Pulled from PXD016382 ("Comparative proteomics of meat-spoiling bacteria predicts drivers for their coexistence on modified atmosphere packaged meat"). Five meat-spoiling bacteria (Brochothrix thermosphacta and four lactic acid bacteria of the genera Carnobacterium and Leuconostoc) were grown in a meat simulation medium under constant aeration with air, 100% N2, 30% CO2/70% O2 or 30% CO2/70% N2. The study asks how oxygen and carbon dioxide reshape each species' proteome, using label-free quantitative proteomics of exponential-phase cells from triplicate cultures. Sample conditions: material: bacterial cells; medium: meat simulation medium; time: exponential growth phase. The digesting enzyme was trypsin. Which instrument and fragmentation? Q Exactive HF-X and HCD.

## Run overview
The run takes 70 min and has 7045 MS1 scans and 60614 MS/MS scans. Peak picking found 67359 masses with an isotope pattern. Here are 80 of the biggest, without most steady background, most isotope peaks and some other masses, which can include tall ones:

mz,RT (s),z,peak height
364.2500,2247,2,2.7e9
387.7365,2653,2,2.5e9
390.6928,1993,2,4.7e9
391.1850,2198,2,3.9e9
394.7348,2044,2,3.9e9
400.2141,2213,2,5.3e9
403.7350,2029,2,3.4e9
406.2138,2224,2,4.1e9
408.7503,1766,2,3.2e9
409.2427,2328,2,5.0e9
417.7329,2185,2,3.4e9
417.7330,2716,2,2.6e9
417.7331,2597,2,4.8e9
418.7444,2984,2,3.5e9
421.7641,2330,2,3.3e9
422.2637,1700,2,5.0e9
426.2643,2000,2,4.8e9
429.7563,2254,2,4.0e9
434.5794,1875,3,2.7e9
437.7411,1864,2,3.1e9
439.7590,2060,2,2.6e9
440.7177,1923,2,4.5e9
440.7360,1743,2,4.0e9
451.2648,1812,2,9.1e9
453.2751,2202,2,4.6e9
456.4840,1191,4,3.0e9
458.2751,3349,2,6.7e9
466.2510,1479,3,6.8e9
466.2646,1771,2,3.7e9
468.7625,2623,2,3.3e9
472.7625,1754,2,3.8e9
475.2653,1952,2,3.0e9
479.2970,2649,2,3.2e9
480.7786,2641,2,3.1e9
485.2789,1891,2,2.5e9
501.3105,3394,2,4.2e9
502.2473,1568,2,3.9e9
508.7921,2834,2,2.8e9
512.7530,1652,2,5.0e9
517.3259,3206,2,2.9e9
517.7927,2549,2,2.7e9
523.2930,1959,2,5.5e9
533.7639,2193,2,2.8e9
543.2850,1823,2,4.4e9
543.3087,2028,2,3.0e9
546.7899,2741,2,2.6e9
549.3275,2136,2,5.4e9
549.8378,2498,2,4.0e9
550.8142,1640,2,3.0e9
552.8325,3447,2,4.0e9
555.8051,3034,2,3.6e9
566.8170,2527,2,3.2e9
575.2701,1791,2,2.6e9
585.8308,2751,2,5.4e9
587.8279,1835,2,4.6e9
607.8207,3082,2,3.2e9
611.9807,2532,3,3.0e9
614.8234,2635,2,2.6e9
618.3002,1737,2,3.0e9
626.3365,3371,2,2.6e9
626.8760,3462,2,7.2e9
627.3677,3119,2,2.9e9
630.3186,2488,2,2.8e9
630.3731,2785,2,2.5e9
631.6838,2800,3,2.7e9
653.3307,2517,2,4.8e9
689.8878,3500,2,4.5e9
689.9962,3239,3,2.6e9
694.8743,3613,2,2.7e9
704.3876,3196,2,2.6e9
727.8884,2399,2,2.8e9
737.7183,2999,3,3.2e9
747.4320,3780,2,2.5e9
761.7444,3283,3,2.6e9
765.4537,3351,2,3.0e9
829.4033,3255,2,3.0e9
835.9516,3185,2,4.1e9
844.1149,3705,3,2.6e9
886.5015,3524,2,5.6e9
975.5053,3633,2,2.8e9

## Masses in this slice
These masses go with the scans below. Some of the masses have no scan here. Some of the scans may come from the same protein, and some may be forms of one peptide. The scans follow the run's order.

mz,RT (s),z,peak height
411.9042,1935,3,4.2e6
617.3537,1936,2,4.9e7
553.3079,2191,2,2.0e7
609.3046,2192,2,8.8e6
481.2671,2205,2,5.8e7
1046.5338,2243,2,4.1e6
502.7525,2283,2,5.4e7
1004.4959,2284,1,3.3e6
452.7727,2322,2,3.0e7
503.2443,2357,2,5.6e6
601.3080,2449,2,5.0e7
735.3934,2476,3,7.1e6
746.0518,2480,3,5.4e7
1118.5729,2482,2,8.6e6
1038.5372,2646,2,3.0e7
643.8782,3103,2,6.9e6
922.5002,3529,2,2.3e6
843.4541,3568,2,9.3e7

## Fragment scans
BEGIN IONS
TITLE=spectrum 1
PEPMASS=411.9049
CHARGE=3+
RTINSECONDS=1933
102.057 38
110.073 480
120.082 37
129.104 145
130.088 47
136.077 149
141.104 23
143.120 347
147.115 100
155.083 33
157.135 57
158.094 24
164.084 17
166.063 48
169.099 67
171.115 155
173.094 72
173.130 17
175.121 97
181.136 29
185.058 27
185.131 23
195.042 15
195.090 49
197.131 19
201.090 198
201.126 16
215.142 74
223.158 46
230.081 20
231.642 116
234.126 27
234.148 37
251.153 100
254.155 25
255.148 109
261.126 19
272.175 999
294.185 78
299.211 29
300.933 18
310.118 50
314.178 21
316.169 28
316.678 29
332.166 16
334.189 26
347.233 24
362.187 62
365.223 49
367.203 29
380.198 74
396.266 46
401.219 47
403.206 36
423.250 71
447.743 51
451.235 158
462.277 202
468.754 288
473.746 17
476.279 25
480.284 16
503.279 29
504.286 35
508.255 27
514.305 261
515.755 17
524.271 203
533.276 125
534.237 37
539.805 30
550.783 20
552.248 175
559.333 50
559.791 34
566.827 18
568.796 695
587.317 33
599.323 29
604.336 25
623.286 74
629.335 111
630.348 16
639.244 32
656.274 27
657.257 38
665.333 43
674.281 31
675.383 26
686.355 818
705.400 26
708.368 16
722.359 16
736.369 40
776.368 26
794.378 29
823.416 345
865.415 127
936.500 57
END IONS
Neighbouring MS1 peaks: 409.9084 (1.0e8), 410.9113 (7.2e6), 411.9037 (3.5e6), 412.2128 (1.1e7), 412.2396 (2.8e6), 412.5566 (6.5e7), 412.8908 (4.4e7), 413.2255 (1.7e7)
Fragment matches:
immonium E	102.057
y1-H2O	129.104
y1-NH3	130.088
immonium Y	136.077
b3-H2O++	141.104
y1	147.115
y2	234.148
b3	299.211
y3	347.233
b4	396.266
y4	476.279
b5	559.333
y5-NH3	587.317
y5	604.336
What it could be: {"KVAPYAQELSK": "90%"}

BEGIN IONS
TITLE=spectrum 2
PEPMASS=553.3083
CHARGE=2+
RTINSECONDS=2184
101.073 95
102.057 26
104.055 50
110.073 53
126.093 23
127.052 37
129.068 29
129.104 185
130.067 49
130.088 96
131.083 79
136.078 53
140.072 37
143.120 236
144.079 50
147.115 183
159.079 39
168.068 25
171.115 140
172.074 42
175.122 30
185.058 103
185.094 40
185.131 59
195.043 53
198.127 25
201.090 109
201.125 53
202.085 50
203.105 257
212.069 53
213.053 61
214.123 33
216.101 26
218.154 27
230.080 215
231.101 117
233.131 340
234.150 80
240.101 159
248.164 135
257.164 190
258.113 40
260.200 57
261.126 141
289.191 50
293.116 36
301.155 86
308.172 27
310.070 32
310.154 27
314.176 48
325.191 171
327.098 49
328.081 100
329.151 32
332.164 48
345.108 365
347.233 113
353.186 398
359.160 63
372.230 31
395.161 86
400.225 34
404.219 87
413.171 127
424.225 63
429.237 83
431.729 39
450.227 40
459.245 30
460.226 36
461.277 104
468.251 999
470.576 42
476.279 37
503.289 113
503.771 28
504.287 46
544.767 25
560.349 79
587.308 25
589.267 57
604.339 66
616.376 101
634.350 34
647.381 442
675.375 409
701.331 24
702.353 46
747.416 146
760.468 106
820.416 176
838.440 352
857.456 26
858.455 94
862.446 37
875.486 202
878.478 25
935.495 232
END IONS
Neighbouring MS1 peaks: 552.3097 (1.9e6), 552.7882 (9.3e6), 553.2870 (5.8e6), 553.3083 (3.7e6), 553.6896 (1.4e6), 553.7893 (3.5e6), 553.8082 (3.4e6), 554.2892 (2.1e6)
Against scan 1, the neutral mass is about 128.09 Da lighter. The peaks in common include that scan's y1, y2, y3, y4 and y5. Moved by the same mass: that scan's b3 to 171.115 (b2 here).
Fragment matches:
immonium Q	101.073
immonium E	102.057
y1-H2O	129.104
y1-NH3	130.088
immonium Y	136.078
a2	143.120
y1	147.115
b2	171.115
y2	234.150
int AQE	329.151
int APY	332.164
y3	347.233
int PYAQ	460.226
y8++	468.251
y4	476.279
y9++	503.771
y5-NH3	587.308
int PYAQE	589.267
y5	604.339
y6	675.375
int PYAQEL	702.353
y7	838.440
y8	935.495
What it could be: {"VAPYAQELSK": "99%"}
Probably co-isolated: DNDISVNVTK/2 at m/z 552.79, with b2 230.080, y2 248.164, b3 345.108, y4 461.277, y5 560.349, y6 647.381, y7 760.468

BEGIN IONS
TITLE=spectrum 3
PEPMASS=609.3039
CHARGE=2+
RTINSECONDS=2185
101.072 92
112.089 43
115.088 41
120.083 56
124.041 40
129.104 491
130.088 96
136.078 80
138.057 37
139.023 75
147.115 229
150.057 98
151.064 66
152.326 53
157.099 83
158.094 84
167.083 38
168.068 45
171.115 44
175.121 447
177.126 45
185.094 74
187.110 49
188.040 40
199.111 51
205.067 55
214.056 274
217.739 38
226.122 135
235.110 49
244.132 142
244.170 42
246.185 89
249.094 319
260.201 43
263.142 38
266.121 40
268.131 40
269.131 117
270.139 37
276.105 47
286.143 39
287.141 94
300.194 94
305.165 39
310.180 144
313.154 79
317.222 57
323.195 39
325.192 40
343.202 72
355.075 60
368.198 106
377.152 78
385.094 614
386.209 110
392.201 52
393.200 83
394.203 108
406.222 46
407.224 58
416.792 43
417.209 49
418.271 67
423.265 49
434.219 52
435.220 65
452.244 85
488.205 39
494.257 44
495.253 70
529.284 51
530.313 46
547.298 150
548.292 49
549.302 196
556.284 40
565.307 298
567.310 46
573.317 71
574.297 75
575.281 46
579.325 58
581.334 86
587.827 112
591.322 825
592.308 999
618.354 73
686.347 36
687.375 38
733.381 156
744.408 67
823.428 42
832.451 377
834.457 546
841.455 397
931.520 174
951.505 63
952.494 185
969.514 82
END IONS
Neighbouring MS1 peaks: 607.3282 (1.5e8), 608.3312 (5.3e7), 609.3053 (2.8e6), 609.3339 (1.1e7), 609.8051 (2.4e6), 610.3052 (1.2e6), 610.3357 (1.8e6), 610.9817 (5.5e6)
Fragment matches:
immonium Q	101.072
y1-H2O	129.104
y1-NH3	130.088
immonium Y	136.078
y1	147.115
b2-CH4SO	185.094
b2	249.094
y2	260.201
b3-CH4SO	313.154
b3	377.152
y4	418.271
y5	581.334
y6	744.408
y7	841.455
y8-H2O	951.505
y8-NH3	952.494
y8	969.514
What it could be: {"TM[Oxidation]QPYYGTLK": "90%"}

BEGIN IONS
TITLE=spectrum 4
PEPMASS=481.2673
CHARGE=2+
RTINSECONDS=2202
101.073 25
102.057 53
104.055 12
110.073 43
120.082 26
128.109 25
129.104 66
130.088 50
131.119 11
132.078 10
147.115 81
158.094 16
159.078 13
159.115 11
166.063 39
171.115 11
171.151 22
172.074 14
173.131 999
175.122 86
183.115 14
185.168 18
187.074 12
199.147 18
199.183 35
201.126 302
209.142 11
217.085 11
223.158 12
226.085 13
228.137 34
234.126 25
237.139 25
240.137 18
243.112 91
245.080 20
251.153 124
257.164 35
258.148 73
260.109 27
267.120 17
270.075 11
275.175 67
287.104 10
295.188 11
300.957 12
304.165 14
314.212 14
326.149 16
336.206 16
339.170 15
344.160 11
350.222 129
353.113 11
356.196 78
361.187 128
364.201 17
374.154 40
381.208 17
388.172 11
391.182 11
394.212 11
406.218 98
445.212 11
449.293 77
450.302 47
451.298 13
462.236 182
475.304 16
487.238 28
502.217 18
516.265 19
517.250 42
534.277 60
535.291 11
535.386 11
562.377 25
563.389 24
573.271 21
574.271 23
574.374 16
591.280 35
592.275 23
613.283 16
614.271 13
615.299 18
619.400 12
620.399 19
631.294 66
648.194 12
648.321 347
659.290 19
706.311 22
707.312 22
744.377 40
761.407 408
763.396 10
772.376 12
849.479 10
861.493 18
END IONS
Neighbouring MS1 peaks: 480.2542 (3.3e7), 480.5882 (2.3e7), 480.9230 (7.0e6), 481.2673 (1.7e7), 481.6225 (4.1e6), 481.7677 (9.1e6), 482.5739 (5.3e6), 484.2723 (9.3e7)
Fragment matches:
immonium Q	101.073
immonium M	104.055
y1-H2O	129.104
y1-NH3	130.088
y1	147.115
a2	173.131
b2-H2O	183.115
b2	201.126
int IN	228.137
int NQ	243.112
y2-H2O	257.164
y2-NH3	258.148
int QM	260.109
y2	275.175
b3	314.212
int INQ	356.196
int NQM	374.154
y6++	381.208
int QMQ	388.172
y3	406.218
int INQM	487.238
int NQMQ	502.217
y4-H2O	516.265
y4-NH3	517.250
y4	534.277
y5-NH3	631.294
y5	648.321
y6-NH3	744.377
y6	761.407
What it could be: {"SLINQMQK": "99%"}
Probably co-isolated: IHVVLGNDETGER/3 at m/z 480.25, with y1 175.122, b2 251.153, y2 304.165, b3 350.222, y3 361.187, b4 449.293, y4 462.236, b5 562.377, y5 591.280, b6 619.400, y6 706.311

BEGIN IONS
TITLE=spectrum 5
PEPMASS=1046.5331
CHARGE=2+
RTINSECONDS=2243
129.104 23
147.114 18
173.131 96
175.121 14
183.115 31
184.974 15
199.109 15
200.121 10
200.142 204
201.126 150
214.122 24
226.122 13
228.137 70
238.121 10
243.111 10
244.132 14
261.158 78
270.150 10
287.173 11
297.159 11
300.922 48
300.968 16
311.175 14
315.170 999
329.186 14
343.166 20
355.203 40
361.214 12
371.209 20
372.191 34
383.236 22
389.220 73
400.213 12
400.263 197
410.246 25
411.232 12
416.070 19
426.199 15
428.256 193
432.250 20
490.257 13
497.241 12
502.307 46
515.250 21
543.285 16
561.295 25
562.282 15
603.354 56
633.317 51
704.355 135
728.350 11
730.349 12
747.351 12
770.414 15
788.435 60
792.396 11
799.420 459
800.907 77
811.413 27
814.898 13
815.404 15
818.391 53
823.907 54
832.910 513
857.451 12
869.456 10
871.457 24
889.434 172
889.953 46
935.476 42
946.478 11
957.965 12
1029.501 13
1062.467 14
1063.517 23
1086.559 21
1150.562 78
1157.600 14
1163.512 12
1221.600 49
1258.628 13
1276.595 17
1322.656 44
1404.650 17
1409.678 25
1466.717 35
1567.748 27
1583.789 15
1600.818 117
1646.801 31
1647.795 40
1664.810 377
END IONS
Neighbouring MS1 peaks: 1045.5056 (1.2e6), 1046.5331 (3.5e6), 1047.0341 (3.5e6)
Fragment matches:
y1-H2O	129.104
y1	147.114
a2	173.131
b2-H2O	183.115
int PT	199.109
int NI-CO	200.142
b2	201.126
int VN	214.122
int NI	228.137
int QN	243.111
y2-NH3	244.132
y2	261.158
a3	287.173
b3-H2O	297.159
b3	315.170
int PTGS	343.166
y3-H2O	371.209
y3-NH3	372.191
y3	389.220
a4	400.263
b4-H2O	410.246
b4-NH3	411.232
b4	428.256
y4	502.307
int PTGSTA	515.250
y5	603.354
b8	770.414
y7	788.435
y16-CH4SO++	800.907
y16-H2O++	823.907
y16++	832.910
b9	871.457
y8	935.476
y18++	946.478
y9	1063.517
y10	1150.562
b12	1157.600
y11	1221.600
y12	1322.656
y13	1409.678
y14	1466.717
y15	1567.748
y16-CH4SO	1600.818
y16-H2O	1646.801
y16-NH3	1647.795
y16	1664.810
What it could be: {"TVNIPTGSTASQM[Oxidation]GQTLQNK": "99%"}

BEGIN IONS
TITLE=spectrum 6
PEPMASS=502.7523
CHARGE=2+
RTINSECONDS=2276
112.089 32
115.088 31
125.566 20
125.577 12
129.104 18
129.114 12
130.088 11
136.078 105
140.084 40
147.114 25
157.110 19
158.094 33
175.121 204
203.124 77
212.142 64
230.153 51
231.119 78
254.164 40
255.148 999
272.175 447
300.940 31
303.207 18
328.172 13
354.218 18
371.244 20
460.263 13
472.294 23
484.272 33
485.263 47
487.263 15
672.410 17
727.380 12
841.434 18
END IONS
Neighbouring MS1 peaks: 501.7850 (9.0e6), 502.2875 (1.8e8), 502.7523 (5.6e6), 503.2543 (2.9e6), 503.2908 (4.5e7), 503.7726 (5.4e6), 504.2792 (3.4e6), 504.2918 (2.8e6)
Fragment matches:
y1-H2O	129.104
y1-NH3	130.088
immonium Y	136.078
y1	147.114
y3	303.207
y6	727.380
y7	841.434
What it could be: {"YNNFYGVK": "90%"}

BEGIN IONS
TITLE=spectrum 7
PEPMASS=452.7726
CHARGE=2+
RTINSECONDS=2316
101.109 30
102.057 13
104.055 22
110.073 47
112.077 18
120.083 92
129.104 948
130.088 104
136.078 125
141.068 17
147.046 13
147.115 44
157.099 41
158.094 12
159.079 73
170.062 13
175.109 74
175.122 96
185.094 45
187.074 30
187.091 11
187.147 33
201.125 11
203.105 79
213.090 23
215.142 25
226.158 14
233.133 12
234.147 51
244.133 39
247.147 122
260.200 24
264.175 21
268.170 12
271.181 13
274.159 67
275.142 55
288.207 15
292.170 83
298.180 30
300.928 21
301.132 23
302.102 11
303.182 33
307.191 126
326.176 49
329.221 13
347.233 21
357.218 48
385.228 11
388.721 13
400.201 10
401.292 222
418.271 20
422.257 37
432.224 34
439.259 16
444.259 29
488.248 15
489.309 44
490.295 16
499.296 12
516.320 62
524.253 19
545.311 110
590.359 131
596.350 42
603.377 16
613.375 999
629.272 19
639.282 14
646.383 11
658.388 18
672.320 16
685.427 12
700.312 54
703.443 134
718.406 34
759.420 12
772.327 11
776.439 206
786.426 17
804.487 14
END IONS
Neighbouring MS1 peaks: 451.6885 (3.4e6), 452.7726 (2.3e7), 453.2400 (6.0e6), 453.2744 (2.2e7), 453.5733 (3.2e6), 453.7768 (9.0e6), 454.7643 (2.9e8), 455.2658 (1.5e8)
Fragment matches:
a1	101.109
immonium Y	136.078
y1-NH3	158.094
y1	175.122
int PD-CO	185.094
int PD	213.090
a2	264.175
y2-NH3	271.181
b2-H2O	274.159
b2-NH3	275.142
y2	288.207
b2	292.170
y5++	307.191
int PDL	326.176
y6++	388.721
y3	401.292
int PDLL	439.259
precursor-NH3++	444.259
y4-NH3	499.296
y4	516.320
y5-NH3	596.350
y5	613.375
y6-NH3	759.420
y6	776.439
What it could be: {"KYPDLLR": "99%"}
Probably co-isolated: TTLTAAISK/2 at m/z 453.27, with y1 147.115, b2 203.105, y2 234.147, y3 347.233, y4 418.271, y5 489.309, y6 590.359, y7 703.443

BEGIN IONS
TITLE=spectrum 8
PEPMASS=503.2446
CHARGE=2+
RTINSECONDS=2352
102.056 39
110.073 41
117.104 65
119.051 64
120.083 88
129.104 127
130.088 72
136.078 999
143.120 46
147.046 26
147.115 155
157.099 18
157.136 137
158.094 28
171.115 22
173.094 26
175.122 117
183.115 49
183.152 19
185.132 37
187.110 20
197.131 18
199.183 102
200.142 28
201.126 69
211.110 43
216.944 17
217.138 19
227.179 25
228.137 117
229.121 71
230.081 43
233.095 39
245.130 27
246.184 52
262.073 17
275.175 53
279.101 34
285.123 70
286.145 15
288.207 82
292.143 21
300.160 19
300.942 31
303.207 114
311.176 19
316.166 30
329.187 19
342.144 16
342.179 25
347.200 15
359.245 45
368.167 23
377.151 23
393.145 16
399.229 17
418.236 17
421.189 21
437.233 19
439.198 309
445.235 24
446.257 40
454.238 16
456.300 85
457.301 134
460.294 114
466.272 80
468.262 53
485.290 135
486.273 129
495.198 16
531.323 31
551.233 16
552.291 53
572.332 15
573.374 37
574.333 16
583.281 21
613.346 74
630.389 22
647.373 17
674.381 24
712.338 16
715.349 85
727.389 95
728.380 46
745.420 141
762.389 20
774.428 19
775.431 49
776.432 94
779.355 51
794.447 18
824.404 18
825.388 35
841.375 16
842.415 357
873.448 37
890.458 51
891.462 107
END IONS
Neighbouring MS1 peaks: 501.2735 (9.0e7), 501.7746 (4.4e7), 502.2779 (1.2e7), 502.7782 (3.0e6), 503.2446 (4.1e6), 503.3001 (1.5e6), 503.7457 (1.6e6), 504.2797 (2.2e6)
Compared with scan 6, this peptide measures about 0.98 Da heavier. The peaks in common include that scan's y1, y3 and y6. Shifted by that mass: scan 6's y7 to 842.415.
Fragment matches:
immonium F	120.083
y1-H2O	129.104
y1-NH3	130.088
immonium Y	136.078
y1	147.115
y2	246.184
b2-NH3	262.073
b2	279.101
y3	303.207
int FYG	368.167
int N[Deamidated]NF	377.151
b3	393.145
y4	466.272
y5	613.346
y6	727.389
y7-NH3	825.388
y7	842.415
What it could be: {"YN[Deamidated]NFYGVK": "99%"}

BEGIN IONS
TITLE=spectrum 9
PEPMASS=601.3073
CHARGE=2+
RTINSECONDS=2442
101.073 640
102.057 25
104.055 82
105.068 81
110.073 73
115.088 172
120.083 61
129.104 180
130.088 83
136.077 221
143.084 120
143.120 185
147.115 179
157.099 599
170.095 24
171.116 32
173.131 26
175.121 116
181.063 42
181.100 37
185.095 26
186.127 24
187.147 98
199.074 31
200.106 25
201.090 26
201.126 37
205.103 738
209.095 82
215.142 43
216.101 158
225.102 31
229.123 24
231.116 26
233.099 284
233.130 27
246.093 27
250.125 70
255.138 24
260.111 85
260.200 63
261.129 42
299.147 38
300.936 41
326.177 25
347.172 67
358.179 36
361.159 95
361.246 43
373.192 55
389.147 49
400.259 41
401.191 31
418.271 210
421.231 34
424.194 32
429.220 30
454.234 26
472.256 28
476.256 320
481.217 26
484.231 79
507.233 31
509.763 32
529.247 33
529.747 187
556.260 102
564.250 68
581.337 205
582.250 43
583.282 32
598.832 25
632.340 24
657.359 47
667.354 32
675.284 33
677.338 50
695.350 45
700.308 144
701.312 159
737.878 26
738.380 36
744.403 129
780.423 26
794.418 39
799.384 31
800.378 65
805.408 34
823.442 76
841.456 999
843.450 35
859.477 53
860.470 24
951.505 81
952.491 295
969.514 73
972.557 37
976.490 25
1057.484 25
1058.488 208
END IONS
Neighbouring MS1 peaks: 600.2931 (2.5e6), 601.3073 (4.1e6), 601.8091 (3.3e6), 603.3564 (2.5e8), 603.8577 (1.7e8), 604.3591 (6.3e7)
Compared with scan 3, this peptide measures about 15.99 Da lighter. Recurring here: scan 3's y1, y2, y4, y5, y6, y7 and y8. Shifted by that mass: scan 3's b2 to 233.099, b3 to 361.159.
Fragment matches:
immonium Q	101.073
immonium M	104.055
y1-H2O	129.104
y1-NH3	130.088
immonium Y	136.077
y1	147.115
int TL-CO	187.147
a2	205.103
int TL	215.142
b2	233.099
int PY-CO	233.130
int MQ	260.111
y2	260.200
int PY	261.129
b3	361.159
y3	361.246
y4-H2O	400.259
y4	418.271
y7++	421.231
int PYY	424.194
y8-H2O++	476.256
int PYYG	481.217
y5	581.337
int PYYGTL	695.350
y6	744.403
y7-H2O	823.442
y7	841.456
y8-H2O	951.505
y8-NH3	952.491
y8	969.514
What it could be: {"TMQPYYGTLK": "99%"}

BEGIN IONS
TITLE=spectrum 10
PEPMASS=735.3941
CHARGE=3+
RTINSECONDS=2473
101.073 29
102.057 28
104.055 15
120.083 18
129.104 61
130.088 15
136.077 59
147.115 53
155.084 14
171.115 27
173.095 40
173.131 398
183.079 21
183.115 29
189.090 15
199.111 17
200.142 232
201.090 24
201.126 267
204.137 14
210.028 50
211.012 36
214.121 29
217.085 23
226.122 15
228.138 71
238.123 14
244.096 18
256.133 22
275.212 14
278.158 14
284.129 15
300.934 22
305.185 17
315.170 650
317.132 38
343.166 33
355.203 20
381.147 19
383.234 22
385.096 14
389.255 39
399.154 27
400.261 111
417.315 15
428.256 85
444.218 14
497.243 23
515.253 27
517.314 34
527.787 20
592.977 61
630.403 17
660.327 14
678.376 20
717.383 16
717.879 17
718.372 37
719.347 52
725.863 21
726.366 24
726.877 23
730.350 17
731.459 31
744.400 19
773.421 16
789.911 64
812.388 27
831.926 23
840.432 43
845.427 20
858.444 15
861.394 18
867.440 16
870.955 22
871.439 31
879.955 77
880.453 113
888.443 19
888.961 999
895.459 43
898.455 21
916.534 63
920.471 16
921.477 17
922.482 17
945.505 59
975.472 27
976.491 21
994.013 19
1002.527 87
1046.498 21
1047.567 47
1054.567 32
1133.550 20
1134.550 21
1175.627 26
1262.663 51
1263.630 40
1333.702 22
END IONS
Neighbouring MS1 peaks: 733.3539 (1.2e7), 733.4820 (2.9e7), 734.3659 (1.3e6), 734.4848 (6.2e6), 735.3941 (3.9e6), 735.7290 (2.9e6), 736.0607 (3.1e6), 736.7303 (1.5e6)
Relative to scan 5, the neutral mass is about 112.11 Da heavier. Shared peaks include that scan's b2, b3, b4 and y1. Shifted by that mass, divided by the ion's charge: scan 5's y8 to 1047.567 (y9 here), y9 to 1175.627 (y10 here), y10 to 1262.663 (y11 here), y11 to 1333.702 (y12 here), y16++ to 888.961 (y17++ here).
Fragment matches:
immonium Q	101.073
immonium M	104.055
y1-H2O	129.104
y1-NH3	130.088
y1	147.115
int TA-H2O	155.084
int PT-CO	171.115
int TA	173.095
a2	173.131
b2-H2O	183.115
int ST	189.090
int PT	199.111
int NI-CO	200.142
b2	201.126
int VN	214.121
int NI	228.138
int PTG-H2O	238.123
int PTG	256.133
y2	275.212
b3	315.170
int QMG	317.132
int PTGS	343.166
y3	389.255
a4	400.261
b4	428.256
int PTGSTA	515.253
y4	517.314
y5	630.403
y13++	717.879
y6	731.459
y15++	789.911
y16-NH3++	831.926
y16++	840.432
y17-H2O++	879.955
y17-NH3++	880.453
y17++	888.961
y8	916.534
y18++	945.505
y19-NH3++	994.013
y19++	1002.527
y9	1047.567
y10	1175.627
y11	1262.663
y12	1333.702
What it could be: {"TVNIPTGSTASQMGQTLQNKK": "99%"}

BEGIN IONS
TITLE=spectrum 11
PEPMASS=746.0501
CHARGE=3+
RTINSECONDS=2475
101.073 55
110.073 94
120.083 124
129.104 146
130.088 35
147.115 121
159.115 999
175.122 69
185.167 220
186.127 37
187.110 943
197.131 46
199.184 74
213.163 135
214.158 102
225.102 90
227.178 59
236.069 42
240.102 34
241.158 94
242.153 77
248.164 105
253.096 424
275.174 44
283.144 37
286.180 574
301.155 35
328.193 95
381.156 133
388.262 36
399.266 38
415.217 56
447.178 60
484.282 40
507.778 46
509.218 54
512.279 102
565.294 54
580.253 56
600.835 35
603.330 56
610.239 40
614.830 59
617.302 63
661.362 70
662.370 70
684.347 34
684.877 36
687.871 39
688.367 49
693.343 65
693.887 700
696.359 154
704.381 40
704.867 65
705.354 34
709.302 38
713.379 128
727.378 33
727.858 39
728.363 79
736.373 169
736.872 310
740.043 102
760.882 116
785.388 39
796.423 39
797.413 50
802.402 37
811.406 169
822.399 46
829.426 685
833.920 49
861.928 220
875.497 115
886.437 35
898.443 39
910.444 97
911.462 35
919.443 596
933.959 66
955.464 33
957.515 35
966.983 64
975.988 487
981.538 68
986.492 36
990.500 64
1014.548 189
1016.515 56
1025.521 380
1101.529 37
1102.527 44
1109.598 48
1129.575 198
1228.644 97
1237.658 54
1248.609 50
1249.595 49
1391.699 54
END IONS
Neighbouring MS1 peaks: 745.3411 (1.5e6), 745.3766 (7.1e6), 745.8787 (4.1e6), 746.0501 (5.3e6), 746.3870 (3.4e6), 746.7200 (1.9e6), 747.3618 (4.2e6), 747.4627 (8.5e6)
Fragment matches:
immonium Q	101.073
a2	159.115
y1	175.122
int VL-CO	185.167
int GK	186.127
b2	187.110
int VL	213.163
b3	286.180
int DGK	301.155
int VLD	328.193
b4	399.266
y7++	415.217
int DTTE	447.178
y9++	507.778
y10++	565.294
y5	603.330
y11++	614.830
y12++	696.359
precursor-H2O+++	740.043
y13++	760.882
y14-H2O++	802.402
y14++	811.406
y7	829.426
y15++	861.928
y16-H2O++	910.444
y16++	919.443
y17-H2O++	966.983
y17++	975.988
b9-H2O	990.500
y9	1014.548
y18-H2O++	1016.515
y18++	1025.521
y10	1129.575
y11	1228.644
y12	1391.699
What it could be: {"SVVLDTTEYVDGKPETQQAR": "99%"}
Probably co-isolated: DHQQAINFM[Oxidation]LQK/2 at m/z 744.88, with y1 147.115, b2 253.096, y2 275.174, b3 381.156, y3 388.262, b4 509.218, b5 580.253, b6 693.343

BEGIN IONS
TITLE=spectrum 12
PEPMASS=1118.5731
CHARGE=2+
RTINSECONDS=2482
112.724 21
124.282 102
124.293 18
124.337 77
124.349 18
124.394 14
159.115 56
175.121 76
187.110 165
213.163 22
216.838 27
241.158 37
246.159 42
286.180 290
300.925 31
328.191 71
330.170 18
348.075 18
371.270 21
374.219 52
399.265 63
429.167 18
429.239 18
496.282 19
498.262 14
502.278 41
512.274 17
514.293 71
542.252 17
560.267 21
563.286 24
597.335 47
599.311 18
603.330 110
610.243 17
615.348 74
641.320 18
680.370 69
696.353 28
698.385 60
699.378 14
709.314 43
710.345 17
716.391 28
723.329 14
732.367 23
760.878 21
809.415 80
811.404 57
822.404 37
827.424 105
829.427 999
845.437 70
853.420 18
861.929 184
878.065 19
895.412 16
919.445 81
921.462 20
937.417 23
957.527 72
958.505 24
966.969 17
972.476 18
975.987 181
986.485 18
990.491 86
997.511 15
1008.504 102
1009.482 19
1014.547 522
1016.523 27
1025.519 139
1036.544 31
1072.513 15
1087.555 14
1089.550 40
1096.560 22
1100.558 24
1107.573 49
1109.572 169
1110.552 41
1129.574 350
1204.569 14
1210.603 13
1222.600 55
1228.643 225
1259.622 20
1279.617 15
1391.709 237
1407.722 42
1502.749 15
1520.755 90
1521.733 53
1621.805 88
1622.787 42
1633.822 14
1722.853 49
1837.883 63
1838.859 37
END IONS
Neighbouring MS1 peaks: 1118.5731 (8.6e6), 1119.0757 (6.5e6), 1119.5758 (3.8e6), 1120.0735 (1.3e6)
The same neutral mass as scan 11, in a different charge state and at about the same time. Shared peaks include scan 11's y12, y12++, y13++, y14++, y15++, y16++, y17++ and y18++.
Fragment matches:
a2	159.115
y1	175.121
b2	187.110
int VL	213.163
y2	246.159
b3	286.180
int VLD	328.191
int LDT	330.170
a4	371.270
y3	374.219
b4	399.265
int VLDT	429.239
b5-H2O	496.282
y4	502.278
b5	514.293
b6-H2O	597.335
y5	603.330
b6	615.348
y12++	696.353
b7-H2O	698.385
b7	716.391
y6	732.367
y13++	760.878
y14++	811.404
b8-H2O	827.424
y7	829.427
b8	845.437
y15-NH3++	853.420
y15++	861.929
y16++	919.445
y8	957.527
y17++	975.987
b9-H2O	990.491
y9-NH3	997.511
b9	1008.504
y9	1014.547
y18-H2O++	1016.523
y18++	1025.519
b10	1107.573
precursor-H2O++	1109.572
y10	1129.574
b11	1222.600
y11	1228.643
b12	1279.617
y12	1391.709
b13	1407.722
y13-H2O	1502.749
y13	1520.755
y14	1621.805
b15	1633.822
y15	1722.853
y16	1837.883
What it could be: {"SVVLDTTEYVDGKPETQQAR": "99%"}

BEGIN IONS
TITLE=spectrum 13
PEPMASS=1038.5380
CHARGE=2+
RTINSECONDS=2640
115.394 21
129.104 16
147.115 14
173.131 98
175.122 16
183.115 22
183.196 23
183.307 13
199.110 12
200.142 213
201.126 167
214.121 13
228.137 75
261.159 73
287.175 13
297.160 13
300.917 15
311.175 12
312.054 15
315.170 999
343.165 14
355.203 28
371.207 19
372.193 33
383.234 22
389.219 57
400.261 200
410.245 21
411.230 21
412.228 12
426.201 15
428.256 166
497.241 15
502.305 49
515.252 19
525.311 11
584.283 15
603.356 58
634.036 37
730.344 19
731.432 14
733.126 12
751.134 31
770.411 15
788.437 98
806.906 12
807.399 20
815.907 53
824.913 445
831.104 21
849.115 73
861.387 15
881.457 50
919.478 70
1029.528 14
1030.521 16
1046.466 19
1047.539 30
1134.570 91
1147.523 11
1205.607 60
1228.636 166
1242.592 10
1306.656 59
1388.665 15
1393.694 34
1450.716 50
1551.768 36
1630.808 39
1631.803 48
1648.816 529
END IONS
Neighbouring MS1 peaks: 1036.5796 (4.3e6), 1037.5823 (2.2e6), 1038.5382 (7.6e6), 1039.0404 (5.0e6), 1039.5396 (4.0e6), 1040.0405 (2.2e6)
Compared with scan 5, this peptide measures about 15.99 Da lighter. The peaks in common include that scan's b4, b8, y1, y2, y3, y4, y5 and y7. Shifted by that mass: scan 5's y8 to 919.478, y9 to 1047.539, y10 to 1134.570, y11 to 1205.607, y12 to 1306.656.
Fragment matches:
y1-H2O	129.104
y1	147.115
a2	173.131
b2-H2O	183.115
int PT	199.110
int NI-CO	200.142
b2	201.126
int VN	214.121
int NI	228.137
y2	261.159
a3	287.175
b3-H2O	297.160
b3	315.170
int PTGS	343.165
y3-H2O	371.207
y3-NH3	372.193
y3	389.219
a4	400.261
b4-H2O	410.245
b4-NH3	411.230
b4	428.256
y4	502.305
int PTGSTA	515.252
b5	525.311
y5	603.356
b8	770.411
y7	788.437
y16-H2O++	815.907
y16++	824.913
y17++	881.457
y8	919.478
b11	1029.528
y9-NH3	1030.521
y9	1047.539
y10	1134.570
y11	1205.607
y12	1306.656
y13	1393.694
y14	1450.716
y15	1551.768
y16-H2O	1630.808
y16-NH3	1631.803
y16	1648.816
What it could be: {"TVNIPTGSTASQMGQTLQNK": "99%"}

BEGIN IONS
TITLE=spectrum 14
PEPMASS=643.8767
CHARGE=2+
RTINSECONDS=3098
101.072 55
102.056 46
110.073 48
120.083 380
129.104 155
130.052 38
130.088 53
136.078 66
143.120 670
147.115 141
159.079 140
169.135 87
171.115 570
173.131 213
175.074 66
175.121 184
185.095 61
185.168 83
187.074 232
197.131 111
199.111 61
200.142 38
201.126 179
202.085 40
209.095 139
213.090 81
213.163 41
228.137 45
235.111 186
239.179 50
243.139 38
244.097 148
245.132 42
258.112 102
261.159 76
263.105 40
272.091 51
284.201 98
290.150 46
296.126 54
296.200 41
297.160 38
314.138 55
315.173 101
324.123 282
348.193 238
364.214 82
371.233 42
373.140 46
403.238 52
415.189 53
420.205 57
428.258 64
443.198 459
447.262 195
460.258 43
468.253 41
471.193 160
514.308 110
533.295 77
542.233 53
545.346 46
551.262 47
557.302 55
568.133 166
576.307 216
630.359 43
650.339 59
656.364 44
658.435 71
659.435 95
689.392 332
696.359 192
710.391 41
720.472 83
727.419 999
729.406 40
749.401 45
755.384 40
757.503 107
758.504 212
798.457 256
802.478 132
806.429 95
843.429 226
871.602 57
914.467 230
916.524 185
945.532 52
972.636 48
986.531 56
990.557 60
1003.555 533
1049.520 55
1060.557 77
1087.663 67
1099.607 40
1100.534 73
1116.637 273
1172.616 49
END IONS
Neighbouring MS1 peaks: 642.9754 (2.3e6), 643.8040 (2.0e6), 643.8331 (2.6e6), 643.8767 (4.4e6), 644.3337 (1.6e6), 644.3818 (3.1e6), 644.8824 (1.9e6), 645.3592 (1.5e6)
Fragment matches:
immonium E	102.056
y1-H2O	129.104
y1-NH3	130.088
a2	143.120
y1	147.115
b2	171.115
y2	261.159
b3	284.201
int ISN-H2O	297.160
int ISN	315.173
y3	348.193
b4	371.233
int ISNL	428.258
y4	447.262
b5-NH3	468.253
y5	576.307
y6	689.392
y7	802.478
y8	916.524
y9-NH3	986.531
y9	1003.555
y10-NH3	1099.607
y10	1116.637
What it could be: {"AVISNLLEVSNK": "99%"}

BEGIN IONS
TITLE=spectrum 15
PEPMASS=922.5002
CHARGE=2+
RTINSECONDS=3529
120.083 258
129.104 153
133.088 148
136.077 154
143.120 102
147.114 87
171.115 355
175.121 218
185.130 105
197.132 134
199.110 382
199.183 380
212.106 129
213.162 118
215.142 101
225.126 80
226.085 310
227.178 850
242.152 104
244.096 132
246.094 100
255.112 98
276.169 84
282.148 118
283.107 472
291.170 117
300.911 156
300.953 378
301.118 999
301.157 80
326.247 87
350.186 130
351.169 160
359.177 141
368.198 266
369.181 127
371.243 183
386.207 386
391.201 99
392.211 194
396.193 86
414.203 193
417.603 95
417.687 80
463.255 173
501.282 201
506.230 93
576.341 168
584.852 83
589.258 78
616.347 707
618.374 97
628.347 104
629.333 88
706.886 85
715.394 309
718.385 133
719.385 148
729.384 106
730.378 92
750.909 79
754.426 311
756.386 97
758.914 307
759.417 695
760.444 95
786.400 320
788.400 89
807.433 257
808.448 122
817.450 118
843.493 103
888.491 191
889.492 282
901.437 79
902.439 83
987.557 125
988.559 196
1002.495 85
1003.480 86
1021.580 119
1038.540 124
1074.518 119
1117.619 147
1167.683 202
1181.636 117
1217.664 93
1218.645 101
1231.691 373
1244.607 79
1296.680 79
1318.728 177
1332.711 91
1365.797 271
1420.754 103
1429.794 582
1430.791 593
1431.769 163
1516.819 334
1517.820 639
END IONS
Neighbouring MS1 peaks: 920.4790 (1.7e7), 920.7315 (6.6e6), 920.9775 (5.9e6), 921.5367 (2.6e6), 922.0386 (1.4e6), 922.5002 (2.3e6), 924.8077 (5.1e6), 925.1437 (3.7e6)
Fragment matches:
y1-H2O	129.104
y1	147.114
b2-H2O	226.085
b2	244.096
b3-H2O	283.107
y3	291.170
b3	301.118
a4	386.207
y4	392.211
b4-H2O	396.193
b4	414.203
y5	463.255
y6	576.341
y12++	616.347
y14-NH3++	706.886
y14++	715.394
y9-H2O	889.492
y11-NH3	1117.619
y12-CH4SO	1167.683
y12	1231.691
y13	1332.711
y14-CH4SO	1365.797
y14	1429.794
y14 isotope	1430.791
What it could be: {"ENGLPTPNIM[Oxidation]ALLATSGK picked at isotope +1": "99%"}

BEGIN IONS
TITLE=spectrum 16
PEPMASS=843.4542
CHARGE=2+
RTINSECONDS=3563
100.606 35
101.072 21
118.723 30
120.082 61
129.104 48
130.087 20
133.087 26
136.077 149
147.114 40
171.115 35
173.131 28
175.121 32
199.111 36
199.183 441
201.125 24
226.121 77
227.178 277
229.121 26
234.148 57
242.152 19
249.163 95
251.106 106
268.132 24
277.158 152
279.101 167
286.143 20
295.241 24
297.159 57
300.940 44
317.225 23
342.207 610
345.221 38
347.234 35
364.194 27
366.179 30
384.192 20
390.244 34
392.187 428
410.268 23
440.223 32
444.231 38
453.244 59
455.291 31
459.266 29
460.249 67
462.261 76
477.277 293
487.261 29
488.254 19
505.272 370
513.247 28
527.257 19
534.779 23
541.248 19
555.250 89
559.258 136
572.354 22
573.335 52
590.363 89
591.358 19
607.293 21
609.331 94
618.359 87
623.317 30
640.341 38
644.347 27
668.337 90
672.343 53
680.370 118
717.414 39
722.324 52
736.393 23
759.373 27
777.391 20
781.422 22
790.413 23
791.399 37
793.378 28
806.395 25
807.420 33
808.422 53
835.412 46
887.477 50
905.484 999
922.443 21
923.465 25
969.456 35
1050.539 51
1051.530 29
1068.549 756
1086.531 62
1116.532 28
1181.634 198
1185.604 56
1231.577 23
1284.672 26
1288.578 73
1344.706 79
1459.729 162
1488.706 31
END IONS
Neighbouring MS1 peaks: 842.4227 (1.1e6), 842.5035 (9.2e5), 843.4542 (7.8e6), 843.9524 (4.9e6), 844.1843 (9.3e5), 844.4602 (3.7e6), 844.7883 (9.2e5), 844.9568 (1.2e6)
Fragment matches:
immonium Q	101.072
immonium F	120.082
y1-H2O	129.104
y1-NH3	130.087
immonium Y	136.077
y1	147.114
int LS-CO	173.131
a2	199.183
int LS	201.125
int PQ	226.121
b2	227.178
int LD	229.121
y2	234.148
int YI-CO	249.163
int DY-CO	251.106
int YI	277.158
int DY	279.101
int PQA	297.159
b3	342.207
y3	347.234
int LDY	392.187
int YIY	440.223
int PQAF	444.231
y8++	453.244
y4	462.261
a4	477.277
b4-H2O	487.261
b4	505.272
y9++	534.779
int DYIY	555.250
int PQAFD	559.258
a5	590.363
y5	609.331
b5	618.359
int PQAFDL	672.343
y6	680.370
b6	781.422
y7-H2O	790.413
y7-NH3	791.399
y7	808.422
y8-H2O	887.477
y8	905.484
y9-H2O	1050.539
y9-NH3	1051.530
y9	1068.549
y10	1181.634
y11	1344.706
y12	1459.729
What it could be: {"LLDYIYPQAFDLSK": "99%"}

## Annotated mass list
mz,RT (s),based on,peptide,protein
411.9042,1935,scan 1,KVAPYAQELSK,Endolytic transglycosylase MltG (A0A9Q3SYC5)
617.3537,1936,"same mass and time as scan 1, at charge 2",KVAPYAQELSK,Endolytic transglycosylase MltG (A0A9Q3SYC5)
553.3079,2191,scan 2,VAPYAQELSK,Endolytic transglycosylase MltG (A0A9Q3SYC5)
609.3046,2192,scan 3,TM[Oxidation]QPYYGTLK,Endolytic transglycosylase MltG (A0A9Q3SYC5)
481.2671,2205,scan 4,SLINQMQK,Endolytic transglycosylase MltG (A0A9Q3SYC5)
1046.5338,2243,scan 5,TVNIPTGSTASQM[Oxidation]GQTLQNK,Endolytic transglycosylase MltG (A0A9Q3SYC5)
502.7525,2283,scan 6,YNNFYGVK,Endolytic transglycosylase MltG (A0A9Q3SYC5)
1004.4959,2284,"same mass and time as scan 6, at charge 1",YNNFYGVK,Endolytic transglycosylase MltG (A0A9Q3SYC5)
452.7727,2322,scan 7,KYPDLLR,Endolytic transglycosylase MltG (A0A9Q3SYC5)
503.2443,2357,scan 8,YN[Deamidated]NFYGVK,Endolytic transglycosylase MltG (A0A9Q3SYC5)
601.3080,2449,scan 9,TMQPYYGTLK,Endolytic transglycosylase MltG (A0A9Q3SYC5)
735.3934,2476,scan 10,TVNIPTGSTASQMGQTLQNKK,Endolytic transglycosylase MltG (A0A9Q3SYC5)
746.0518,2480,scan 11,SVVLDTTEYVDGKPETQQAR,Endolytic transglycosylase MltG (A0A9Q3SYC5)
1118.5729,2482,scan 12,SVVLDTTEYVDGKPETQQAR,Endolytic transglycosylase MltG (A0A9Q3SYC5)
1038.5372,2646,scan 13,TVNIPTGSTASQMGQTLQNK,Endolytic transglycosylase MltG (A0A9Q3SYC5)
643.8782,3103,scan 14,AVISNLLEVSNK,a variant or close relative of Endolytic transglycosylase MltG (A0A9Q3SYC5)
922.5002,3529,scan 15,ENGLPTPNIM[Oxidation]ALLATSGK picked at isotope +1,Endolytic transglycosylase MltG (A0A9Q3SYC5)
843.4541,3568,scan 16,LLDYIYPQAFDLSK,Endolytic transglycosylase MltG (A0A9Q3SYC5)

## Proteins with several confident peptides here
- Scans 1, 2, 3, 4, 5, 6, 7, 8, 9, 10, 11, 12, 13, 14, 15 and 16: 12 peptides of Endolytic transglycosylase MltG (C122C_0841, A0A9Q3SYC5) or of its close relatives.